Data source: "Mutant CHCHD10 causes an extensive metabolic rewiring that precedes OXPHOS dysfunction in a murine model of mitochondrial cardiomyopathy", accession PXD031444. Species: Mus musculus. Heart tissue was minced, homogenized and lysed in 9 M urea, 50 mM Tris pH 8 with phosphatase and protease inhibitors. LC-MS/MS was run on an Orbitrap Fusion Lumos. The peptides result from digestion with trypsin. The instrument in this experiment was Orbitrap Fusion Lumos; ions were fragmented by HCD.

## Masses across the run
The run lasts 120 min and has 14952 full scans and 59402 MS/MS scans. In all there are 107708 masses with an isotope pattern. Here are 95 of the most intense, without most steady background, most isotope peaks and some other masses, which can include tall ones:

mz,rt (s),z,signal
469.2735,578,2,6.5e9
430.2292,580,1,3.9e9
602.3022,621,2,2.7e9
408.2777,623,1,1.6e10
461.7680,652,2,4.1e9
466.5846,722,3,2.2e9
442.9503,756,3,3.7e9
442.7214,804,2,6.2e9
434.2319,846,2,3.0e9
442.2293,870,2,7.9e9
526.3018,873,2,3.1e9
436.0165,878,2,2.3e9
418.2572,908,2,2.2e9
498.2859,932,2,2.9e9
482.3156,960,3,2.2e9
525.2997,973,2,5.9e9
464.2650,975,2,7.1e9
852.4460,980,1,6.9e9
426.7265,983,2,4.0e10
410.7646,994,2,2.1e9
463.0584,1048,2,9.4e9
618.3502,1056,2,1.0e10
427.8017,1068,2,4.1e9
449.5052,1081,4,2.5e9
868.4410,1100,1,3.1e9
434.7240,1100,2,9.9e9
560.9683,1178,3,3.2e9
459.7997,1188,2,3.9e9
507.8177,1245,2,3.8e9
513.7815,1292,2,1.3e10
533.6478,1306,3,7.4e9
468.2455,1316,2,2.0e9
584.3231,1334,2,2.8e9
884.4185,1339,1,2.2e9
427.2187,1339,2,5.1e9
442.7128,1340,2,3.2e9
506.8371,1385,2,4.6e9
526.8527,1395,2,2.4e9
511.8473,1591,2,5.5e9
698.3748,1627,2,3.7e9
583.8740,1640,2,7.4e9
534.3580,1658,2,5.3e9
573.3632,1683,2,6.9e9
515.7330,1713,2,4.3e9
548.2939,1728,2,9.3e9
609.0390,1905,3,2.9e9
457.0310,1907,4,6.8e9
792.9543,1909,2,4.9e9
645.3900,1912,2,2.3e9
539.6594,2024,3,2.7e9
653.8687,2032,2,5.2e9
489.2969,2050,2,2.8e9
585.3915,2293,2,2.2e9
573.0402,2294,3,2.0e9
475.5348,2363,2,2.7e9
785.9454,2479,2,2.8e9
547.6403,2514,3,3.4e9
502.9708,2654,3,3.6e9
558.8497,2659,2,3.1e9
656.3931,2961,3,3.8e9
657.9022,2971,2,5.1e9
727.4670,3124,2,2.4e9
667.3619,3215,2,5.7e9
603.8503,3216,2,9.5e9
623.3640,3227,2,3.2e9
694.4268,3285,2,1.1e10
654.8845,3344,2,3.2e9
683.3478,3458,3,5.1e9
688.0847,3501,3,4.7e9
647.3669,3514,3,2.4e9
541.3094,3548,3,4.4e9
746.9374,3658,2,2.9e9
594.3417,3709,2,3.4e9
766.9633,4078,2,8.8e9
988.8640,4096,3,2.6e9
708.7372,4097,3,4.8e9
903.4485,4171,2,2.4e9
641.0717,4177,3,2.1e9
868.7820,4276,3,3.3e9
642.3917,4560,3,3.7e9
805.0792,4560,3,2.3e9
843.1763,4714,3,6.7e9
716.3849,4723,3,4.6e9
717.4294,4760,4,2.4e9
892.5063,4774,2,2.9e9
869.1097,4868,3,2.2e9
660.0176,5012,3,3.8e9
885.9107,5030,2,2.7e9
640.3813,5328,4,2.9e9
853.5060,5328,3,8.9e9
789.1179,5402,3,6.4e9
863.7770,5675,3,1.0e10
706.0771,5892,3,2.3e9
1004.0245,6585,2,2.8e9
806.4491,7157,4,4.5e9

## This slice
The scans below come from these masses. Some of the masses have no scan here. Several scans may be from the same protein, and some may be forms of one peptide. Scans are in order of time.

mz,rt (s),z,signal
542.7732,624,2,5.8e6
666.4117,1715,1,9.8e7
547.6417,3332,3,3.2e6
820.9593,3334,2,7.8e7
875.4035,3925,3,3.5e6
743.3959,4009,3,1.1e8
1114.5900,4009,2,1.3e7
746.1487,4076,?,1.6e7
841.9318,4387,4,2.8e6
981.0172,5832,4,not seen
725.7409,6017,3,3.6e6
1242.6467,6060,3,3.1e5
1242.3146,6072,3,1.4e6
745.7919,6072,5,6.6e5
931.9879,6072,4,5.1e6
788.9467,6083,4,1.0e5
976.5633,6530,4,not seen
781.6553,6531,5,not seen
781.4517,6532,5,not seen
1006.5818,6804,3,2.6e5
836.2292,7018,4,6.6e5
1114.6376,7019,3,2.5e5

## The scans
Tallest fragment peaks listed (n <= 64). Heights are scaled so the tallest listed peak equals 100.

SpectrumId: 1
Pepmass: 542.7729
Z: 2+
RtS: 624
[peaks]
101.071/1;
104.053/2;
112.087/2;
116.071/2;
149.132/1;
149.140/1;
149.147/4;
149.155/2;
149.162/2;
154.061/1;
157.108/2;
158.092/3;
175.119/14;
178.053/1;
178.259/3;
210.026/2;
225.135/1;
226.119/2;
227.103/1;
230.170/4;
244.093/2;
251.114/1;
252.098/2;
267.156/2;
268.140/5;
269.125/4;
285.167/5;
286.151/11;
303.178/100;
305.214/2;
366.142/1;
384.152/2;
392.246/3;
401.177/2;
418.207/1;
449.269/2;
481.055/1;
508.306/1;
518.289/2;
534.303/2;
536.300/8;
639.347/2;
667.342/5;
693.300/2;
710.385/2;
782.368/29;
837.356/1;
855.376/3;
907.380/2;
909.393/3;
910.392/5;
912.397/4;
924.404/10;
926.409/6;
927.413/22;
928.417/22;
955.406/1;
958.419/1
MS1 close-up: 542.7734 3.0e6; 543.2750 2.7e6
Ranked matches:
1. (tmtpro)-SGSMDQR, probability 0.99
Peak assignments: 101.071: immonium Q | 104.053: immonium M | 112.087: immonium R-NH3 | 157.108: y1-H2O | 158.092: y1-NH3 | 175.119: y1 | 244.093: DQ internal | 285.167: y2-H2O | 286.151: y2-NH3 | 303.178: y2 | 305.214: whole tag | 392.246: b1 | 401.177: y3-NH3 | 418.207: y3 | 449.269: b2 | 508.306: a3 | 518.289: b3-H2O | 536.300: b3 | 639.347: a4 | 667.342: b4 | 693.300: y6 | 782.368: b5

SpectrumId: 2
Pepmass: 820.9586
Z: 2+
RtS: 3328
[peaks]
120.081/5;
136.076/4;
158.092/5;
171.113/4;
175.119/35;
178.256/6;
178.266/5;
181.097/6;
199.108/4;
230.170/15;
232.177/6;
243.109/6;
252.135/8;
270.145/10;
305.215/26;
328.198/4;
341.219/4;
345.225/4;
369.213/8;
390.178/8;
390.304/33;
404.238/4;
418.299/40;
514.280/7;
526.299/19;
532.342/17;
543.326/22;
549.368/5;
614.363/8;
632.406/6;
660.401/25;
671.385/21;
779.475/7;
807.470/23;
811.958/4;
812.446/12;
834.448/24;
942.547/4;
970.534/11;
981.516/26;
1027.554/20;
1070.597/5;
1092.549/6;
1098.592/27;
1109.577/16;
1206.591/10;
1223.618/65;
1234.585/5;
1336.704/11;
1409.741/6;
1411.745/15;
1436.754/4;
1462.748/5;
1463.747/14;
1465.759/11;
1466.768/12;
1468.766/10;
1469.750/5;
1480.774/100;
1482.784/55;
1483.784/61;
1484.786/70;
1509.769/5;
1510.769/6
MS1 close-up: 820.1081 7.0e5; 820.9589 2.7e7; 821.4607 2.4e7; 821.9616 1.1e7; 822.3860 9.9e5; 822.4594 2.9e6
Ranked matches:
1. (tmtpro)-INQFYGAPTAVR, probability 0.99
Peak assignments: 120.081: immonium F | 136.076: immonium Y | 158.092: y1-NH3 | 171.113: AV internal | 175.119: y1 | 181.097: PT-H2O internal | 199.108: PT internal | 243.109: NQ internal | 252.135: APT-H2O internal | 270.145: APT internal | 305.215: whole tag | 328.198: y3-NH3 | 345.225: y3 | 369.213: PTAV internal | 390.178: NQF internal | 390.304: a1 | 418.299: b1 | 526.299: y5-NH3 | 532.342: b2 | 543.326: y5 | 614.363: y6 | 632.406: a3 | 660.401: b3 | 671.385: y7 | 779.475: a4 | 807.470: b4 | 811.958: p-H2O 2+ | 812.446: p-NH3 2+ | 834.448: y8 | 970.534: b5 | 981.516: y9 | 1027.554: b6 | 1070.597: a7 | 1092.549: y10-NH3 | 1098.592: b7 | 1109.577: y10 | 1206.591: y11-NH3 | 1223.618: y11

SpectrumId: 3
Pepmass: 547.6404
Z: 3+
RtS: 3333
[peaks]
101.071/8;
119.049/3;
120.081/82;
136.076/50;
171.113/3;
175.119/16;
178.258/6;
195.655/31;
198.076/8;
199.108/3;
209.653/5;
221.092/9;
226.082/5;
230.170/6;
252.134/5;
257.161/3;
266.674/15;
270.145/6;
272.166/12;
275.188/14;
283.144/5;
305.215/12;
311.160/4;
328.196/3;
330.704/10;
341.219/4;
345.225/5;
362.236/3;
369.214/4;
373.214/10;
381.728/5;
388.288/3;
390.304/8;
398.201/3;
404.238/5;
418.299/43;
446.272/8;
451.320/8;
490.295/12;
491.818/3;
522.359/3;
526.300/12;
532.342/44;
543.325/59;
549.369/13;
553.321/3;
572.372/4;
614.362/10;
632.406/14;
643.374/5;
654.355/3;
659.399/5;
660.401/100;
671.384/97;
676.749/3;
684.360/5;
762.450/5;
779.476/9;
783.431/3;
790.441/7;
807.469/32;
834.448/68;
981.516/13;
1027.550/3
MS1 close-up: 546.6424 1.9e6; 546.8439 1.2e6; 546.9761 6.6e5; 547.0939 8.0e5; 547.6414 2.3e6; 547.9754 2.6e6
The same neutral mass as scan 2, in a different charge state and at about the same time. Shared peaks include that scan's b6, y1, y3, y5, y6, y7, y8 and y9.
Ranked matches:
1. (tmtpro)-INQFYGAPTAVR, probability 0.99
Peak assignments: 101.071: immonium Q | 120.081: immonium F | 136.076: immonium Y | 171.113: AV internal | 175.119: y1 | 199.108: PT internal | 221.092: YG internal | 252.134: APT-H2O internal | 257.161: y2-NH3 | 270.145: APT internal | 272.166: y5 2+ | 305.215: whole tag | 328.196: y3-NH3 | 345.225: y3 | 369.214: PTAV internal | 390.304: a1 | 418.299: b1 | 446.272: y4 | 526.300: y5-NH3 | 532.342: b2 | 543.325: y5 | 614.362: y6 | 632.406: a3 | 643.374: b3-NH3 | 654.355: y7-NH3 | 660.401: b3 | 671.384: y7 | 779.476: a4 | 790.441: b4-NH3 | 807.469: b4 | 834.448: y8 | 981.516: y9 | 1027.550: b6

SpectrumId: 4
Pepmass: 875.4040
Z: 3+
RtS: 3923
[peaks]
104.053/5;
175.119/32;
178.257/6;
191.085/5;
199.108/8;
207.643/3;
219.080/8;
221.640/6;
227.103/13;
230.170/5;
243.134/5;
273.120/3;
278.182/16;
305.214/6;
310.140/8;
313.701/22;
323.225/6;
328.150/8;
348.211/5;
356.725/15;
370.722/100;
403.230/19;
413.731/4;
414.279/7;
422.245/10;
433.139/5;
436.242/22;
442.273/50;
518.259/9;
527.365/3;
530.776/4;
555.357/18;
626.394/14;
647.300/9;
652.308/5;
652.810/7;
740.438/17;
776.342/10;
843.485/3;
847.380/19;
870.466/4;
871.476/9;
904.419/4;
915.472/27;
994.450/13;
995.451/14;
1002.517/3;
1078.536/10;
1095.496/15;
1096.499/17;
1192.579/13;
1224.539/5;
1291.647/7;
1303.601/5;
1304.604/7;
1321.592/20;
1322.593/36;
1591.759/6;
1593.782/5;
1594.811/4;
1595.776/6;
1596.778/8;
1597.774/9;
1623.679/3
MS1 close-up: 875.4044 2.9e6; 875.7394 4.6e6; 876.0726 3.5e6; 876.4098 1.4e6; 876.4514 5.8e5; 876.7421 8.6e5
Ranked matches:
1. (tmtpro)-HLANMMGEDPETFAEEDIDR, probability 0.99
Peak assignments: 104.053: immonium M | 175.119: y1 | 199.108: PE-CO internal | 221.640: b1 2+ | 227.103: PE internal | 273.120: y2-NH3 | 278.182: b2 2+ | 305.214: whole tag | 310.140: PET-H2O internal | 313.701: b3 2+ | 328.150: PET internal | 370.722: b4 2+ | 403.230: y3 | 414.279: a1 | 433.139: MGED internal | 436.242: b5 2+ | 442.273: b1 | 518.259: y4 | 527.365: a2 | 555.357: b2 | 626.394: b3 | 647.300: y5 | 652.308: b9 2+ | 652.810: b9 2+ isotope | 740.438: b4 | 776.342: y6 | 843.485: a5 | 847.380: y7 | 871.476: b5 | 994.450: y8 | 995.451: y8 isotope | 1002.517: b6 | 1095.496: y9 | 1096.499: y9 isotope | 1224.539: y10 | 1303.601: b9 | 1304.604: b9 isotope | 1321.592: y11

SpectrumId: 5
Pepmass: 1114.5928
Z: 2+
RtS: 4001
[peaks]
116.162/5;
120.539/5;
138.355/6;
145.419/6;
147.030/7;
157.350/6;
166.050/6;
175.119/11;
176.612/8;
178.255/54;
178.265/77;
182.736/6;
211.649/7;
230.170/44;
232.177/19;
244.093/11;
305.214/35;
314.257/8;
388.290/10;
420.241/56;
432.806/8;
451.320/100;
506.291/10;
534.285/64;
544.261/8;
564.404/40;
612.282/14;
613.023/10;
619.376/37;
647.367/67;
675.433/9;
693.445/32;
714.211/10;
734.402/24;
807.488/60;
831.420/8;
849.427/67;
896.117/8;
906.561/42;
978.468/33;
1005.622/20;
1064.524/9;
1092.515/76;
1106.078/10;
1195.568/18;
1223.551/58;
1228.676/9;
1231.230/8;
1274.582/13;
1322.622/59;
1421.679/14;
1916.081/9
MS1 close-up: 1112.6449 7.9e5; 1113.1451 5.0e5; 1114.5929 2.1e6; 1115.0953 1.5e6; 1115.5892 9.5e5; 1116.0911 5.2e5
Ranked matches:
1. (tmtpro)-DNISDENMVVNELK(tmtpro), probability 0.99
Peak assignments: 244.093: EN internal | 305.214: whole tag | 420.241: b1 | 451.320: y1 | 506.291: a2 | 534.285: b2 | 564.404: y2 | 619.376: a3 | 647.367: b3 | 675.433: y3-H2O | 693.445: y3 | 734.402: b4 | 807.488: y4 | 831.420: b5-H2O | 849.427: b5 | 906.561: y5 | 978.468: b6 | 1005.622: y6 | 1064.524: a7 | 1092.515: b7 | 1106.078: p-NH3 2+ | 1223.551: b8 | 1322.622: b9 | 1421.679: b10

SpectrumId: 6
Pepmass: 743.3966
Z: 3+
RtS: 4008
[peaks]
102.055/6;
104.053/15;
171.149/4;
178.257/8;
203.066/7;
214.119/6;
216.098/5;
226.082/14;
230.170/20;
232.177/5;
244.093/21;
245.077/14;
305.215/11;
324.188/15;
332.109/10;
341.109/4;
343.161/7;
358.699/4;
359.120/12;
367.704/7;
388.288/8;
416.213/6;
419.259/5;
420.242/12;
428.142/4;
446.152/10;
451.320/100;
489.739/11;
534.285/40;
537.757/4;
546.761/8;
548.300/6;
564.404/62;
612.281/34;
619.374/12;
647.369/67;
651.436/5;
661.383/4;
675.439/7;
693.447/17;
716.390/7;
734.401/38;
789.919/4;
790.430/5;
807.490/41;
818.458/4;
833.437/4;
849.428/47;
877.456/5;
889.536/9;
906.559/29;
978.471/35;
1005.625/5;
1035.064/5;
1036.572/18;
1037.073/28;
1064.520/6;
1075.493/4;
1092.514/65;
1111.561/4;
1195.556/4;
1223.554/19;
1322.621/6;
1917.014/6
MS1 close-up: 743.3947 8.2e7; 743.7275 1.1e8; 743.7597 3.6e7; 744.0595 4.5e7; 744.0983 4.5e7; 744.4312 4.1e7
Same neutral mass as scan 5, at another charge and at about the same time. Shared peaks include that scan's b8, b9, y1, y2, y3, y4, y5 and y6.
Ranked matches:
1. (tmtpro)-DNISDENMVVNELK(tmtpro), probability 0.99
Peak assignments: 102.055: immonium E | 104.053: immonium M | 203.066: SD internal | 214.119: VN internal | 216.098: EN-CO internal | 226.082: EN-H2O internal | 244.093: EN internal | 245.077: DE internal | 305.215: whole tag | 332.109: SDE internal | 341.109: DEN-H2O internal | 343.161: VNE internal | 359.120: DEN internal | 420.242: b1 | 446.152: SDEN internal | 451.320: y1 | 534.285: b2 | 564.404: y2 | 619.374: a3 | 647.369: b3 | 675.439: y3-H2O | 693.447: y3 | 716.390: b4-H2O | 734.401: b4 | 807.490: y4 | 849.428: b5 | 889.536: y5-NH3 | 906.559: y5 | 978.471: b6 | 1005.625: y6 | 1064.520: a7 | 1075.493: b7-NH3 | 1092.514: b7 | 1195.556: a8 | 1223.554: b8 | 1322.621: b9

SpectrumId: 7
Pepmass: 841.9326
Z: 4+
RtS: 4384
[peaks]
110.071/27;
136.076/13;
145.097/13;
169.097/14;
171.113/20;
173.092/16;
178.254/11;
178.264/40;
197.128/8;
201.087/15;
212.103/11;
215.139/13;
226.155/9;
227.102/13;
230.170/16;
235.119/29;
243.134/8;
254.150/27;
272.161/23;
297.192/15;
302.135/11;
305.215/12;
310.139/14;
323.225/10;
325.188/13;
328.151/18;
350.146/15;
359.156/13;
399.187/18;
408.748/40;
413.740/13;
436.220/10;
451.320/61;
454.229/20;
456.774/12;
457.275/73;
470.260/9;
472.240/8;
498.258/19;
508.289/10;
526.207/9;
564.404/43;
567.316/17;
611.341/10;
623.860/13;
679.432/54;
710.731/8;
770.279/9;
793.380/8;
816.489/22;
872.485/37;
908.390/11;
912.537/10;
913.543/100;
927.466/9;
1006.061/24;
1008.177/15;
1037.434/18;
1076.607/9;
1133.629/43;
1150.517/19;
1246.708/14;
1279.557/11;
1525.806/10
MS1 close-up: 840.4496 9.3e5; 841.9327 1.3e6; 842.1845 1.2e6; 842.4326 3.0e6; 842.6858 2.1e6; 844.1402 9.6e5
Ranked matches:
1. LGTAEIEDAMADHPAVPETAVIGYPHDIK(tmtpro), probability 0.99
Peak assignments: 110.071: immonium H | 136.076: immonium Y | 145.097: TA-CO internal | 169.097: PA internal | 171.113: b2 | 173.092: TA internal | 197.128: VP internal | 201.087: AE internal | 215.139: EI-CO internal | 227.102: PE internal | 235.119: HP internal | 243.134: EI internal | 254.150: b3-H2O | 272.161: b3 | 302.135: TAE internal | 305.215: whole tag | 310.139: PET-H2O internal | 325.188: b4-H2O | 328.151: PET internal | 350.146: DHP internal | 359.156: GTAE internal | 399.187: PETA internal | 408.748: y4 2+ | 451.320: y1 | 454.229: b5-H2O | 457.275: y5 2+ | 472.240: b5 | 498.258: PETAV internal | 564.404: y2 | 567.316: y7 2+ | 611.341: PETAVI internal | 623.860: y8 2+ | 679.432: y3 | 816.489: y4 | 872.485: y13 2+ | 913.543: y5 | 927.466: y23 3+ | 1006.061: y16 2+ | 1008.177: y25 3+ | 1076.607: y6 | 1133.629: y7 | 1246.708: y8

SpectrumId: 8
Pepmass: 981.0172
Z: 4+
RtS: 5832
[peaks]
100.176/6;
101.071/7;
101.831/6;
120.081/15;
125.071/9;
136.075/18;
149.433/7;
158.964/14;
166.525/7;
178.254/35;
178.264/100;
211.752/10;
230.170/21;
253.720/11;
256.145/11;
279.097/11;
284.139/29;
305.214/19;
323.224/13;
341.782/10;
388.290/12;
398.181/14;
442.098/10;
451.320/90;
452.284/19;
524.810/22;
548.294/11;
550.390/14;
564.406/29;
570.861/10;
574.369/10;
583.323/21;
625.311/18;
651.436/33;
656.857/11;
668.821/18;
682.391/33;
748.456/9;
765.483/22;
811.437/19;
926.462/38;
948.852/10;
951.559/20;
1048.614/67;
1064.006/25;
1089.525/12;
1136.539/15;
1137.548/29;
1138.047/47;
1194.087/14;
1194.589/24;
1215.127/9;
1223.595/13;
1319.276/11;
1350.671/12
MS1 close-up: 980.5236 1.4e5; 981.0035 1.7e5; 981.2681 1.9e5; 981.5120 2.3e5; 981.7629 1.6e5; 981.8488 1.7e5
Ranked matches:
1. (tmtpro)-FMVEDYDSSSK(tmtpro)NDFIGQSTIPWNSLK(tmtpro), probability 0.90
Peak assignments: 101.071: immonium Q | 120.081: immonium F | 136.075: immonium Y | 256.145: PW-CO internal | 279.097: DY internal | 284.139: PW internal | 305.214: whole tag | 398.181: PWN internal | 451.320: y1 | 452.284: b1 | 524.810: y6 2+ | 564.406: y2 | 583.323: b2 | 651.436: y3 | 682.391: b3 | 748.456: y4-NH3 | 765.483: y4 | 811.437: b4 | 926.462: b5 | 951.559: y5 | 1048.614: y6 | 1064.006: b13 2+ | 1089.525: b6 | 1137.548: b14 2+ | 1138.047: b14 2+ isotope | 1194.087: b15 2+ | 1194.589: b15 2+ isotope

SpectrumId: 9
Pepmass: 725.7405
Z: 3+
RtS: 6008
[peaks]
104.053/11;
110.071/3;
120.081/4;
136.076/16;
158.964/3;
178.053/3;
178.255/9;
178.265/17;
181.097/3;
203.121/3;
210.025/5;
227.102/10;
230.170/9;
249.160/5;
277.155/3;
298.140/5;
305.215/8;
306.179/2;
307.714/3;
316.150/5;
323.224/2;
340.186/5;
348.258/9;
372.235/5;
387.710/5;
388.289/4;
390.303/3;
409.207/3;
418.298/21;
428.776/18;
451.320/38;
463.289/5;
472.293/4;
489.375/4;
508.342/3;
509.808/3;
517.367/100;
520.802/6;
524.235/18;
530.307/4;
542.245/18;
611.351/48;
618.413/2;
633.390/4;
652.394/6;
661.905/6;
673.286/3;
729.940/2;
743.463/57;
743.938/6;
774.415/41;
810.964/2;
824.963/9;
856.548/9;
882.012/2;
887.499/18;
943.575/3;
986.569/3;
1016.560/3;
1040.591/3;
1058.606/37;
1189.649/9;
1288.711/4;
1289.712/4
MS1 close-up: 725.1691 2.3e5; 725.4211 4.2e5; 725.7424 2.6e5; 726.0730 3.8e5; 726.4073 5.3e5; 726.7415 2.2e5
Ranked matches:
1. (tmtpro)-LVPELSDMVIYC(cam)K(tmtpro), probability 0.99
Peak assignments: 104.053: immonium M | 136.076: immonium Y | 227.102: PE internal | 249.160: IY-CO internal | 277.155: IY internal | 298.140: LSD-H2O internal | 305.215: whole tag | 306.179: y2 2+ | 316.150: LSD internal | 340.186: PEL internal | 387.710: y3 2+ | 390.303: a1 | 418.298: b1 | 451.320: y1 | 489.375: a2 | 517.367: b2 | 542.245: PELSD internal | 611.351: y2 | 673.286: PELSDM internal | 743.463: b4 | 774.415: y3 | 856.548: b5 | 887.499: y4 | 943.575: b6 | 986.569: y5 | 1040.591: b7-H2O | 1058.606: b7 | 1189.649: b8 | 1288.711: b9 | 1289.712: b9 isotope

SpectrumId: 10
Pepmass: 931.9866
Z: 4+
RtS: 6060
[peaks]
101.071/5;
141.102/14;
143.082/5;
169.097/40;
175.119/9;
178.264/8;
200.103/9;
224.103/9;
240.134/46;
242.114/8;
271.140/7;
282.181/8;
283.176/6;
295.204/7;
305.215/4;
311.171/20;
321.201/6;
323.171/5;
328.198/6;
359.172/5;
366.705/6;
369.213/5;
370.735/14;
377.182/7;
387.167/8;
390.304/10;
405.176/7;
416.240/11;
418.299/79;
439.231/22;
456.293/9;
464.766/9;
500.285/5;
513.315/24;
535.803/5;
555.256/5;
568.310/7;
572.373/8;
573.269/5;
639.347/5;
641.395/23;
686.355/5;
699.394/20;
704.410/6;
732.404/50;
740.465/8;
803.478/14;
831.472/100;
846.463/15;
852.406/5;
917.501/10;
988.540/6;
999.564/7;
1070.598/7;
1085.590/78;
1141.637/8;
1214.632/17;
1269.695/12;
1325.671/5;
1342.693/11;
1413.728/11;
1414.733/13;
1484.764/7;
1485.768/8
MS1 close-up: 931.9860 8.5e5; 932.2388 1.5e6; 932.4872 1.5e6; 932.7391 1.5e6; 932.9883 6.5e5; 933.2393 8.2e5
Ranked matches:
1. (tmtpro)-LPGC(cam)VPAAAQPGSYPALSAQAAQEPAAFWGPLAR, probability 0.99
Peak assignments: 101.071: immonium Q | 141.102: PA-CO internal | 143.082: AA internal | 169.097: PA internal | 175.119: y1 | 200.103: AQ internal | 224.103: PGS-H2O internal | 240.134: PAA internal | 242.114: PGS internal | 271.140: AAQ internal | 282.181: PAL internal | 305.215: whole tag | 311.171: PAAA internal | 369.213: PALS internal | 390.304: a1 | 405.176: PGSY internal | 418.299: b1 | 439.231: PAAAQ internal | 456.293: y4 | 513.315: y5 | 568.310: PALSAQ internal | 572.373: b3 | 573.269: PGSYPA internal | 699.394: y6 | 704.410: a4 | 732.404: b4 | 803.478: a5 | 831.472: b5 | 846.463: y7 | 917.501: y8 | 988.540: y9 | 999.564: b7 | 1070.598: b8 | 1085.590: y10 | 1141.637: b9 | 1214.632: y11 | 1269.695: b10 | 1325.671: y12-NH3 | 1342.693: y12 | 1413.728: y13 | 1414.733: y13 isotope | 1484.764: y14 | 1485.768: y14 isotope

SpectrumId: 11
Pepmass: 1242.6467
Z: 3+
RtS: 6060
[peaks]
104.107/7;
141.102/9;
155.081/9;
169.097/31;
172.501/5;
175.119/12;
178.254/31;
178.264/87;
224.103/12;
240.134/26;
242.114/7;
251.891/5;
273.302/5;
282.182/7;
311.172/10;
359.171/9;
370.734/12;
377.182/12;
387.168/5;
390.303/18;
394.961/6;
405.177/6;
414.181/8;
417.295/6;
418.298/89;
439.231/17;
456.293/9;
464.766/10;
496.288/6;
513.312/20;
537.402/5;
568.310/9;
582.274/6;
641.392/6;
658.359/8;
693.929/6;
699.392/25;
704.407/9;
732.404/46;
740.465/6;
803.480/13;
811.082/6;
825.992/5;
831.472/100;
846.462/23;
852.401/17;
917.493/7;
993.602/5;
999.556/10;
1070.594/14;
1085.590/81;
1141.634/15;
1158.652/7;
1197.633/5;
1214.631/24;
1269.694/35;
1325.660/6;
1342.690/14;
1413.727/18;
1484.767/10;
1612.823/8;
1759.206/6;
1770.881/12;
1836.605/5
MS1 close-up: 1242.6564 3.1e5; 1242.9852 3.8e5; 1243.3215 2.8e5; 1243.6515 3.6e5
Ranked matches:
1. (tmtpro)-LPGC(cam)VPAAAQPGSYPALSAQAAQEPAAFWGPLAR picked at isotope +1, probability 0.99
Peak assignments: 141.102: PA-CO internal | 155.081: PG internal | 169.097: PA internal | 175.119: y1 | 224.103: PGS-H2O internal | 240.134: PAA internal | 242.114: PGS internal | 282.182: PAL internal | 311.172: PAAA internal | 390.303: a1 | 405.177: PGSY internal | 414.181: PGC(cam)V internal | 418.298: b1 | 439.231: PAAAQ internal | 456.293: y4 | 496.288: y5-NH3 | 513.312: y5 | 568.310: PALSAQ internal | 582.274: PGC(cam)VPA internal | 699.392: y6 | 704.407: a4 | 732.404: b4 | 803.480: a5 | 831.472: b5 | 846.462: y7 | 917.493: y8 | 999.556: b7 | 1070.594: b8 | 1085.590: y10 | 1141.634: b9 | 1214.631: y11 | 1269.694: b10 | 1325.660: y12-NH3 | 1342.690: y12 | 1413.727: y13 | 1484.767: y14 | 1612.823: y15 | 1770.881: y17

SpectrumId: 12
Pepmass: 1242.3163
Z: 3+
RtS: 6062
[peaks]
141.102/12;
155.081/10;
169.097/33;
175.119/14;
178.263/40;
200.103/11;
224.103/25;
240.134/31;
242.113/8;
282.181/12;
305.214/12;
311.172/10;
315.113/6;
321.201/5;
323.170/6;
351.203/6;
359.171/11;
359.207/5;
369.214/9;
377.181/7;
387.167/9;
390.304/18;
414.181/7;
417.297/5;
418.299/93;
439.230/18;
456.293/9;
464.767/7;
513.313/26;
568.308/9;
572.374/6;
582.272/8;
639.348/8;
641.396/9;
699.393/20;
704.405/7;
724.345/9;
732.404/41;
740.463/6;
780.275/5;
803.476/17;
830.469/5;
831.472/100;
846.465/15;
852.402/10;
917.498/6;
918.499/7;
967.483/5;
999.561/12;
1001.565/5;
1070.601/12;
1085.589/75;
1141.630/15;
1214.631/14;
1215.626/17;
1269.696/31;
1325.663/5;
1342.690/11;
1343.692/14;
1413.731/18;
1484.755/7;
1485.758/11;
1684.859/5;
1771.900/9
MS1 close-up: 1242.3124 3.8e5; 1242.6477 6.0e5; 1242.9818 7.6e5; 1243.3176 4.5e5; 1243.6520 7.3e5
Same neutral mass as scan 10, at another charge and at about the same time. The peaks in common include scan 10's y6, y7, y8, y10, y11, y12, y13 and y14.
Ranked matches:
1. (tmtpro)-LPGC(cam)VPAAAQPGSYPALSAQAAQEPAAFWGPLAR, probability 0.99
Peak assignments: 141.102: PA-CO internal | 155.081: PG internal | 169.097: PA internal | 175.119: y1 | 200.103: AQ internal | 224.103: PGS-H2O internal | 240.134: PAA internal | 242.113: PGS internal | 282.181: PAL internal | 305.214: whole tag | 311.172: PAAA internal | 315.113: PGC(cam) internal | 369.214: PALS internal | 390.304: a1 | 414.181: PGC(cam)V internal | 418.299: b1 | 439.230: PAAAQ internal | 456.293: y4 | 513.313: y5 | 568.308: PALSAQ internal | 572.374: b3 | 582.272: PGC(cam)VPA internal | 699.393: y6 | 704.405: a4 | 732.404: b4 | 803.476: a5 | 831.472: b5 | 846.465: y7 | 917.498: y8 | 918.499: y8 isotope | 999.561: b7 | 1070.601: b8 | 1085.589: y10 | 1141.630: b9 | 1214.631: y11 | 1215.626: y11 isotope | 1269.696: b10 | 1325.663: y12-NH3 | 1342.690: y12 | 1343.692: y12 isotope | 1413.731: y13 | 1484.755: y14 | 1485.758: y14 isotope

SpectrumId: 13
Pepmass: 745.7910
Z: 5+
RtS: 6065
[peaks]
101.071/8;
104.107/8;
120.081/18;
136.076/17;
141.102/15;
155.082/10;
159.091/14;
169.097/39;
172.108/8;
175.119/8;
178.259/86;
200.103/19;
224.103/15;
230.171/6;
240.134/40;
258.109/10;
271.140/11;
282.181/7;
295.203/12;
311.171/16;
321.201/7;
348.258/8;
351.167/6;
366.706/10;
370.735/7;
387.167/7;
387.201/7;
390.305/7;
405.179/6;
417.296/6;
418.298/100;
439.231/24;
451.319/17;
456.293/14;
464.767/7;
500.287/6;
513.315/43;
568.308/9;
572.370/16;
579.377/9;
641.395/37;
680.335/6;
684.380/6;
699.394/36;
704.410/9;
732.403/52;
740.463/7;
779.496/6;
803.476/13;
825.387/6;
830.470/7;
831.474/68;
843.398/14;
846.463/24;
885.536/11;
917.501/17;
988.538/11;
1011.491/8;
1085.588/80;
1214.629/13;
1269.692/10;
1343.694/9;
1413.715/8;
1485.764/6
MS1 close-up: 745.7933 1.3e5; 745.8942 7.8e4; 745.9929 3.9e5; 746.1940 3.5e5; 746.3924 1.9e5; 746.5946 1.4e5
Same neutral mass as scan 10, in a different charge state and at about the same time. Shared peaks include scan 10's y5, y6, y7, y8, y9, y10, y11 and y13.
Ranked matches:
1. (tmtpro)-LPGC(cam)VPAAAQPGSYPALSAQAAQEPAAFWGPLAR, probability 0.90
Peak assignments: 101.071: immonium Q | 120.081: immonium F | 136.076: immonium Y | 141.102: PA-CO internal | 155.082: PG internal | 159.091: immonium W | 169.097: PA internal | 172.108: AQ-CO internal | 175.119: y1 | 200.103: AQ internal | 240.134: PAA internal | 258.109: QE internal | 271.140: AAQ internal | 282.181: PAL internal | 311.171: PAAA internal | 387.201: PAAF internal | 390.305: a1 | 405.179: PGSY internal | 418.298: b1 | 439.231: PAAAQ internal | 456.293: y4 | 513.315: y5 | 568.308: PALSAQ internal | 572.370: b3 | 699.394: y6 | 704.410: a4 | 732.403: b4 | 803.476: a5 | 831.474: b5 | 846.463: y7 | 917.501: y8 | 988.538: y9 | 1085.588: y10 | 1214.629: y11 | 1269.692: b10 | 1413.715: y13

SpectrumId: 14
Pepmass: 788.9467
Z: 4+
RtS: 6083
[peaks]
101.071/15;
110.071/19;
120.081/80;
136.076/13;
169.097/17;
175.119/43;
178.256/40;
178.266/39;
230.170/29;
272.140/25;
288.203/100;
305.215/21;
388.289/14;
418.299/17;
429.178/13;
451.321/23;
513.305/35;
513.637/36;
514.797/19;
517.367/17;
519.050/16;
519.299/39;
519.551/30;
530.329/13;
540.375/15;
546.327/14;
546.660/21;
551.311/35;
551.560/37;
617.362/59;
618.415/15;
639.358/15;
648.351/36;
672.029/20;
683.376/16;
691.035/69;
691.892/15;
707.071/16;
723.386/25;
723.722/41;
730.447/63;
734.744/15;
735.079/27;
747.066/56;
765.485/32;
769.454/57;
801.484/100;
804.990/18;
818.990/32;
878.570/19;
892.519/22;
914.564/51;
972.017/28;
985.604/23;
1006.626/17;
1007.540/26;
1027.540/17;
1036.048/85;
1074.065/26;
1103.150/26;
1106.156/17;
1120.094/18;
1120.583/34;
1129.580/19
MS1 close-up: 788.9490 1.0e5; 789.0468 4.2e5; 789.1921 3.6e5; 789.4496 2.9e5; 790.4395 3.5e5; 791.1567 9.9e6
Ranked matches:
1. (tmtpro)-LVTFLQHQQREEEAGPALALSLIER, probability 0.90
Peak assignments: 101.071: immonium Q | 110.071: immonium H | 120.081: immonium F | 169.097: PA internal | 175.119: y1 | 305.215: whole tag | 418.299: b1 | 513.305: y4-NH3 | 517.367: b2 | 530.329: y4 | 617.362: y5 | 618.415: b3 | 648.351: b13 3+ | 672.029: b14 3+ | 691.035: b15 3+ | 691.892: b9-NH3 2+ | 723.386: b16 3+ | 723.722: b16 3+ isotope | 730.447: y6 | 747.066: b17 3+ | 765.485: b4 | 769.454: b10-H2O 2+ | 801.484: y7 | 878.570: b5 | 914.564: y8 | 972.017: b13 2+ | 985.604: y9 | 1006.626: b6 | 1007.540: b14 2+ | 1027.540: b15-NH3 2+ | 1036.048: b15 2+ | 1074.065: y19 2+ | 1120.094: b17 2+ | 1129.580: y20-NH3 2+

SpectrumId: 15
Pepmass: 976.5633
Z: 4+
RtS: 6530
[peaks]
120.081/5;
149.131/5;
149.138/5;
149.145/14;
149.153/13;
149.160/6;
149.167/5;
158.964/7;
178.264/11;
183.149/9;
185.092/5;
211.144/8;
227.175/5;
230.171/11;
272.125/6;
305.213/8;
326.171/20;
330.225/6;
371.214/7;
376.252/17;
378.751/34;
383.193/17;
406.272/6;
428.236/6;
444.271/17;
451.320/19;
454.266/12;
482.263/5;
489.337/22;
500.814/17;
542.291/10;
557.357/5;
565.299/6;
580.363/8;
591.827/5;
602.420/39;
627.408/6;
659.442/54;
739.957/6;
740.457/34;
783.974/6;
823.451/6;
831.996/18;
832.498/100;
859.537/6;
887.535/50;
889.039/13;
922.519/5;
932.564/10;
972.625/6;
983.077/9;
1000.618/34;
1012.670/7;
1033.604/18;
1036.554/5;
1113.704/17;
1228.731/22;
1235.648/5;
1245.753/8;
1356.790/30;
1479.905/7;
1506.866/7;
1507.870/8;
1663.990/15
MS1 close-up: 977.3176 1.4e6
Ranked matches:
1. (tmtpro)-AILGPMLLDQPLDGVTTSLPSPEQLK(tmtpro)EK(tmtpro), probability 0.99
Peak assignments: 183.149: PL-CO internal | 185.092: PS internal | 211.144: PL internal | 227.175: IL internal | 272.125: DGV internal | 305.213: whole tag | 326.171: PLD internal | 376.252: b1 | 383.193: PLDG internal | 451.320: y1 | 482.263: PLDGV internal | 489.337: b2 | 580.363: y2 | 602.420: b3 | 627.408: y5 2+ | 659.442: b4 | 740.457: y7 2+ | 783.974: y8 2+ | 832.498: y9 2+ | 859.537: a6 | 887.535: b6 | 889.039: y10 2+ | 932.564: y11 2+ | 972.625: a7 | 983.077: y12 2+ | 1000.618: b7 | 1012.670: y3 | 1033.604: y13 2+ | 1113.704: b8 | 1228.731: b9 | 1356.790: b10 | 1479.905: y7 | 1663.990: y9

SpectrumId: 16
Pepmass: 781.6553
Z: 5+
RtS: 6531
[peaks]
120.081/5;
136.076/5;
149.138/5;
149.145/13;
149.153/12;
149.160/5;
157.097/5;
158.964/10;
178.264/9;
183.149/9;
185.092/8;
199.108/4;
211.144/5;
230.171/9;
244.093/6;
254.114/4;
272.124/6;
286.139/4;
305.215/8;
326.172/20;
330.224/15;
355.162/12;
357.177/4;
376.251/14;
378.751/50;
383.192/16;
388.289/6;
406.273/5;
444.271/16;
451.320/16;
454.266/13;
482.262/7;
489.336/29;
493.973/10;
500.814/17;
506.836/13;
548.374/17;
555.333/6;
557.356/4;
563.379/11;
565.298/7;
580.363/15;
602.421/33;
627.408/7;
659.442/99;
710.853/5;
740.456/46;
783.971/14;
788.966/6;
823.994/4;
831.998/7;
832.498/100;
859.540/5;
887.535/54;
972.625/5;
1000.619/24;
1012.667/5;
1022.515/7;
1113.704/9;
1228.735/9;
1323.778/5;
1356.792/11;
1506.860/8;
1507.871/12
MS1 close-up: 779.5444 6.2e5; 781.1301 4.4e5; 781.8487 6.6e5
Ranked matches:
1. (tmtpro)-AILGPMLLDQPLDGVTTSLPSPEQLK(tmtpro)EK(tmtpro) picked at isotope +1, probability 0.99
Peak assignments: 157.097: GV internal | 183.149: PL-CO internal | 185.092: PS internal | 211.144: PL internal | 244.093: DQ internal | 272.124: DGV internal | 286.139: LDG internal | 305.215: whole tag | 326.172: PLD internal | 355.162: PEQ internal | 357.177: LDQ internal | 376.251: b1 | 383.192: PLDG internal | 451.320: y1 | 482.262: PLDGV internal | 489.336: b2 | 493.973: y7 3+ | 506.836: y3 2+ | 555.333: y9 3+ | 563.379: y4 2+ | 580.363: y2 | 602.421: b3 | 627.408: y5 2+ | 659.442: b4 | 740.456: y7 2+ | 783.971: y8 2+ | 832.498: y9 2+ | 859.540: a6 | 887.535: b6 | 972.625: a7 | 1000.619: b7 | 1012.667: y3 | 1113.704: b8 | 1228.735: b9 | 1356.792: b10

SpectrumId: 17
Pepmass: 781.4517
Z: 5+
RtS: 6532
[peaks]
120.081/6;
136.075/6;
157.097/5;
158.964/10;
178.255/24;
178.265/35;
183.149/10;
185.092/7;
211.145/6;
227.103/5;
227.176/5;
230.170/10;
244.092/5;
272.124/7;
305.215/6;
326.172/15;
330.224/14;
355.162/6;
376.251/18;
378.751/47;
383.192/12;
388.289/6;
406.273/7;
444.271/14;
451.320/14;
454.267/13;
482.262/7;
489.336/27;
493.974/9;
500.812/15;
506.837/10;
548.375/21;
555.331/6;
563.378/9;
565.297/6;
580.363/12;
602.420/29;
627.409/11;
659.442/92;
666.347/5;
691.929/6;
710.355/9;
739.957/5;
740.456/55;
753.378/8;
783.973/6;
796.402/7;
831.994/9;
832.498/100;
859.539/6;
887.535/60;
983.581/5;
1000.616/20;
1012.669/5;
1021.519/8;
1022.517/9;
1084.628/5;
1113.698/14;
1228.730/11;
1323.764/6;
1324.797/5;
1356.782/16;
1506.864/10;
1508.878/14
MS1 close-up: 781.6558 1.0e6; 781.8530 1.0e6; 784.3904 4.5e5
The same neutral mass as scan 15, at another charge and at about the same time. Shared peaks include that scan's b10, y1, y2, y3, y5 2+, y7 2+, y8 2+ and y9 2+.
Ranked matches:
1. (tmtpro)-AILGPMLLDQPLDGVTTSLPSPEQLK(tmtpro)EK(tmtpro), probability 0.99
Peak assignments: 157.097: GV internal | 183.149: PL-CO internal | 185.092: PS internal | 211.145: PL internal | 227.103: PE internal | 227.176: IL internal | 244.092: DQ internal | 272.124: DGV internal | 305.215: whole tag | 326.172: PLD internal | 355.162: PEQ internal | 376.251: b1 | 383.192: PLDG internal | 451.320: y1 | 482.262: PLDGV internal | 489.336: b2 | 493.974: y7 3+ | 506.837: y3 2+ | 555.331: y9 3+ | 563.378: y4 2+ | 580.363: y2 | 602.420: b3 | 627.409: y5 2+ | 659.442: b4 | 691.929: y6 2+ | 740.456: y7 2+ | 783.973: y8 2+ | 832.498: y9 2+ | 859.539: a6 | 887.535: b6 | 1000.616: b7 | 1012.669: y3 | 1113.698: b8 | 1228.730: b9 | 1356.782: b10

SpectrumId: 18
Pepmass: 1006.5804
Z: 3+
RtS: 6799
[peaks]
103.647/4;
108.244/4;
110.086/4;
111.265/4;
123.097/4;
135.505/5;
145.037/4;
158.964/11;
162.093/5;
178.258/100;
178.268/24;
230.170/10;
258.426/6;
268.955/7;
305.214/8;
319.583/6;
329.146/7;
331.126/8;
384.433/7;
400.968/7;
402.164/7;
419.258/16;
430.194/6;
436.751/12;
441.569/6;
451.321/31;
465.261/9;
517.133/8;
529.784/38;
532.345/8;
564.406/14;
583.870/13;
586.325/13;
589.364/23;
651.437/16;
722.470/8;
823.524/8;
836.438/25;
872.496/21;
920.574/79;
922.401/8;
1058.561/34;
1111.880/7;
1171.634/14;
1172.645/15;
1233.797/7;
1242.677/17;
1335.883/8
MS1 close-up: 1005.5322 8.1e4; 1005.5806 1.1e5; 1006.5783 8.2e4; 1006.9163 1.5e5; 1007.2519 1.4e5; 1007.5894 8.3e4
Ranked matches:
1. (tmtpro)-NLGPWGELATDNVILTVPTASLK(tmtpro), probability 0.99
Peak assignments: 305.214: whole tag | 329.146: DNV internal | 331.126: TDN internal | 402.164: ATDN internal | 419.258: b1 | 430.194: TDNV internal | 451.321: y1 | 532.345: b2 | 564.406: y2 | 589.364: b3 | 651.437: y3 | 722.470: y4 | 823.524: y5 | 872.496: b5 | 920.574: y6 | 1058.561: b7 | 1171.634: b8 | 1172.645: b8 isotope | 1242.677: b9

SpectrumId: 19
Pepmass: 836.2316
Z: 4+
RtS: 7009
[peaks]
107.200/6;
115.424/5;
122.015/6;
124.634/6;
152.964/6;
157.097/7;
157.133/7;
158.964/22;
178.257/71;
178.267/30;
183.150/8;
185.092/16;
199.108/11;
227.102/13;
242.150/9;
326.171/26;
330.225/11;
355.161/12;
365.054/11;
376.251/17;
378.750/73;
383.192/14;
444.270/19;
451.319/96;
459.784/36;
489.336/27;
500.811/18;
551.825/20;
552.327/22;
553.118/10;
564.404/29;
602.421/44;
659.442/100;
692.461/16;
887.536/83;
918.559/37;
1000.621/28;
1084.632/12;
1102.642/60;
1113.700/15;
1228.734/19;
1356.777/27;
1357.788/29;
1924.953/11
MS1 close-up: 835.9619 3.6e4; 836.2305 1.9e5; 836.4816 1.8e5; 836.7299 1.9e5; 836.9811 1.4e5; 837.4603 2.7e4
Compared with scan 17, the neutral mass is about 561.32 Da lighter. The peaks in common include that scan's b3, b4, b6, b7, b8, b9, b10 and y1. Moved by the same mass, divided by the ion's charge: that scan's y7 2+ to 459.784 (y5 2+ here), y9 2+ to 551.825 (y7 2+ here).
Ranked matches:
1. (tmtpro)-AILGPMLLDQPLDGVTTSLPSPEQLK(tmtpro), probability 0.99
Peak assignments: 157.097: GV internal | 185.092: PS internal | 199.108: PE-CO internal | 227.102: PE internal | 242.150: QL internal | 326.171: PLD internal | 355.161: PEQ internal | 376.251: b1 | 383.192: PLDG internal | 451.319: y1 | 459.784: y5 2+ | 489.336: b2 | 551.825: y7 2+ | 552.327: y7 2+ isotope | 564.404: y2 | 602.421: b3 | 659.442: b4 | 692.461: y3 | 887.536: b6 | 918.559: y5 | 1000.621: b7 | 1084.632: y7-H2O | 1102.642: y7 | 1113.700: b8 | 1228.734: b9 | 1356.777: b10 | 1357.788: b10 isotope

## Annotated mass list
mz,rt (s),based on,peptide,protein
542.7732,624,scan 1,(tmtpro)-SGSMDQR,Plcd1
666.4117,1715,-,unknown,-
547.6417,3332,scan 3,(tmtpro)-INQFYGAPTAVR,Acss1
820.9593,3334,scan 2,(tmtpro)-INQFYGAPTAVR,Acss1
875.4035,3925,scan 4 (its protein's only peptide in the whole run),(tmtpro)-HLANMMGEDPETFAEEDIDR,Mrps9 (rests on one peptide)
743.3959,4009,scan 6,(tmtpro)-DNISDENMVVNELK(tmtpro),Acss1
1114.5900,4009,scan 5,(tmtpro)-DNISDENMVVNELK(tmtpro),Acss1
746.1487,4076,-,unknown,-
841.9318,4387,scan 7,LGTAEIEDAMADHPAVPETAVIGYPHDIK(tmtpro),Acss1
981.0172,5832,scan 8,(tmtpro)-FMVEDYDSSSK(tmtpro)NDFIGQSTIPWNSLK(tmtpro),Plcd1
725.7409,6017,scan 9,(tmtpro)-LVPELSDMVIYC(cam)K(tmtpro),Plcd1
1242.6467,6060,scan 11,(tmtpro)-LPGC(cam)VPAAAQPGSYPALSAQAAQEPAAFWGPLAR picked at isotope +1,Acss1
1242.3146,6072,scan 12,(tmtpro)-LPGC(cam)VPAAAQPGSYPALSAQAAQEPAAFWGPLAR,Acss1
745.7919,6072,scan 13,(tmtpro)-LPGC(cam)VPAAAQPGSYPALSAQAAQEPAAFWGPLAR,Acss1
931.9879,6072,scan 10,(tmtpro)-LPGC(cam)VPAAAQPGSYPALSAQAAQEPAAFWGPLAR,Acss1
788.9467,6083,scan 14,(tmtpro)-LVTFLQHQQREEEAGPALALSLIER,Plcd1
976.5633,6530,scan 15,(tmtpro)-AILGPMLLDQPLDGVTTSLPSPEQLK(tmtpro)EK(tmtpro),Plcd1
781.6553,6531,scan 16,(tmtpro)-AILGPMLLDQPLDGVTTSLPSPEQLK(tmtpro)EK(tmtpro) picked at isotope +1,Plcd1
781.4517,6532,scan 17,(tmtpro)-AILGPMLLDQPLDGVTTSLPSPEQLK(tmtpro)EK(tmtpro),Plcd1
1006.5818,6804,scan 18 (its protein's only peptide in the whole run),(tmtpro)-NLGPWGELATDNVILTVPTASLK(tmtpro),Tcaf2 (rests on one peptide)
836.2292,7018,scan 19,(tmtpro)-AILGPMLLDQPLDGVTTSLPSPEQLK(tmtpro),Plcd1
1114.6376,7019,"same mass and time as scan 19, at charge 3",(tmtpro)-AILGPMLLDQPLDGVTTSLPSPEQLK(tmtpro),Plcd1

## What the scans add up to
- Scans 1, 8, 9, 14, 15, 16, 17 and 19: 6 peptides of 1-phosphatidylinositol 4,5-bisphosphate phosphodiesterase delta-1 (Plcd1, Q8R3B1). These scans cover residues 132-138, 233-257, 407-434, 488-500 and 702-727 of its 756 residues.
- Scans 2, 3, 5, 6, 7, 10, 11, 12 and 13: 4 peptides of Acetyl-coenzyme A synthetase 2-like, mitochondrial (Acss1, Q99NB1). These scans cover residues 38-71, 374-385, 553-581 and 593-606 of its 682 residues.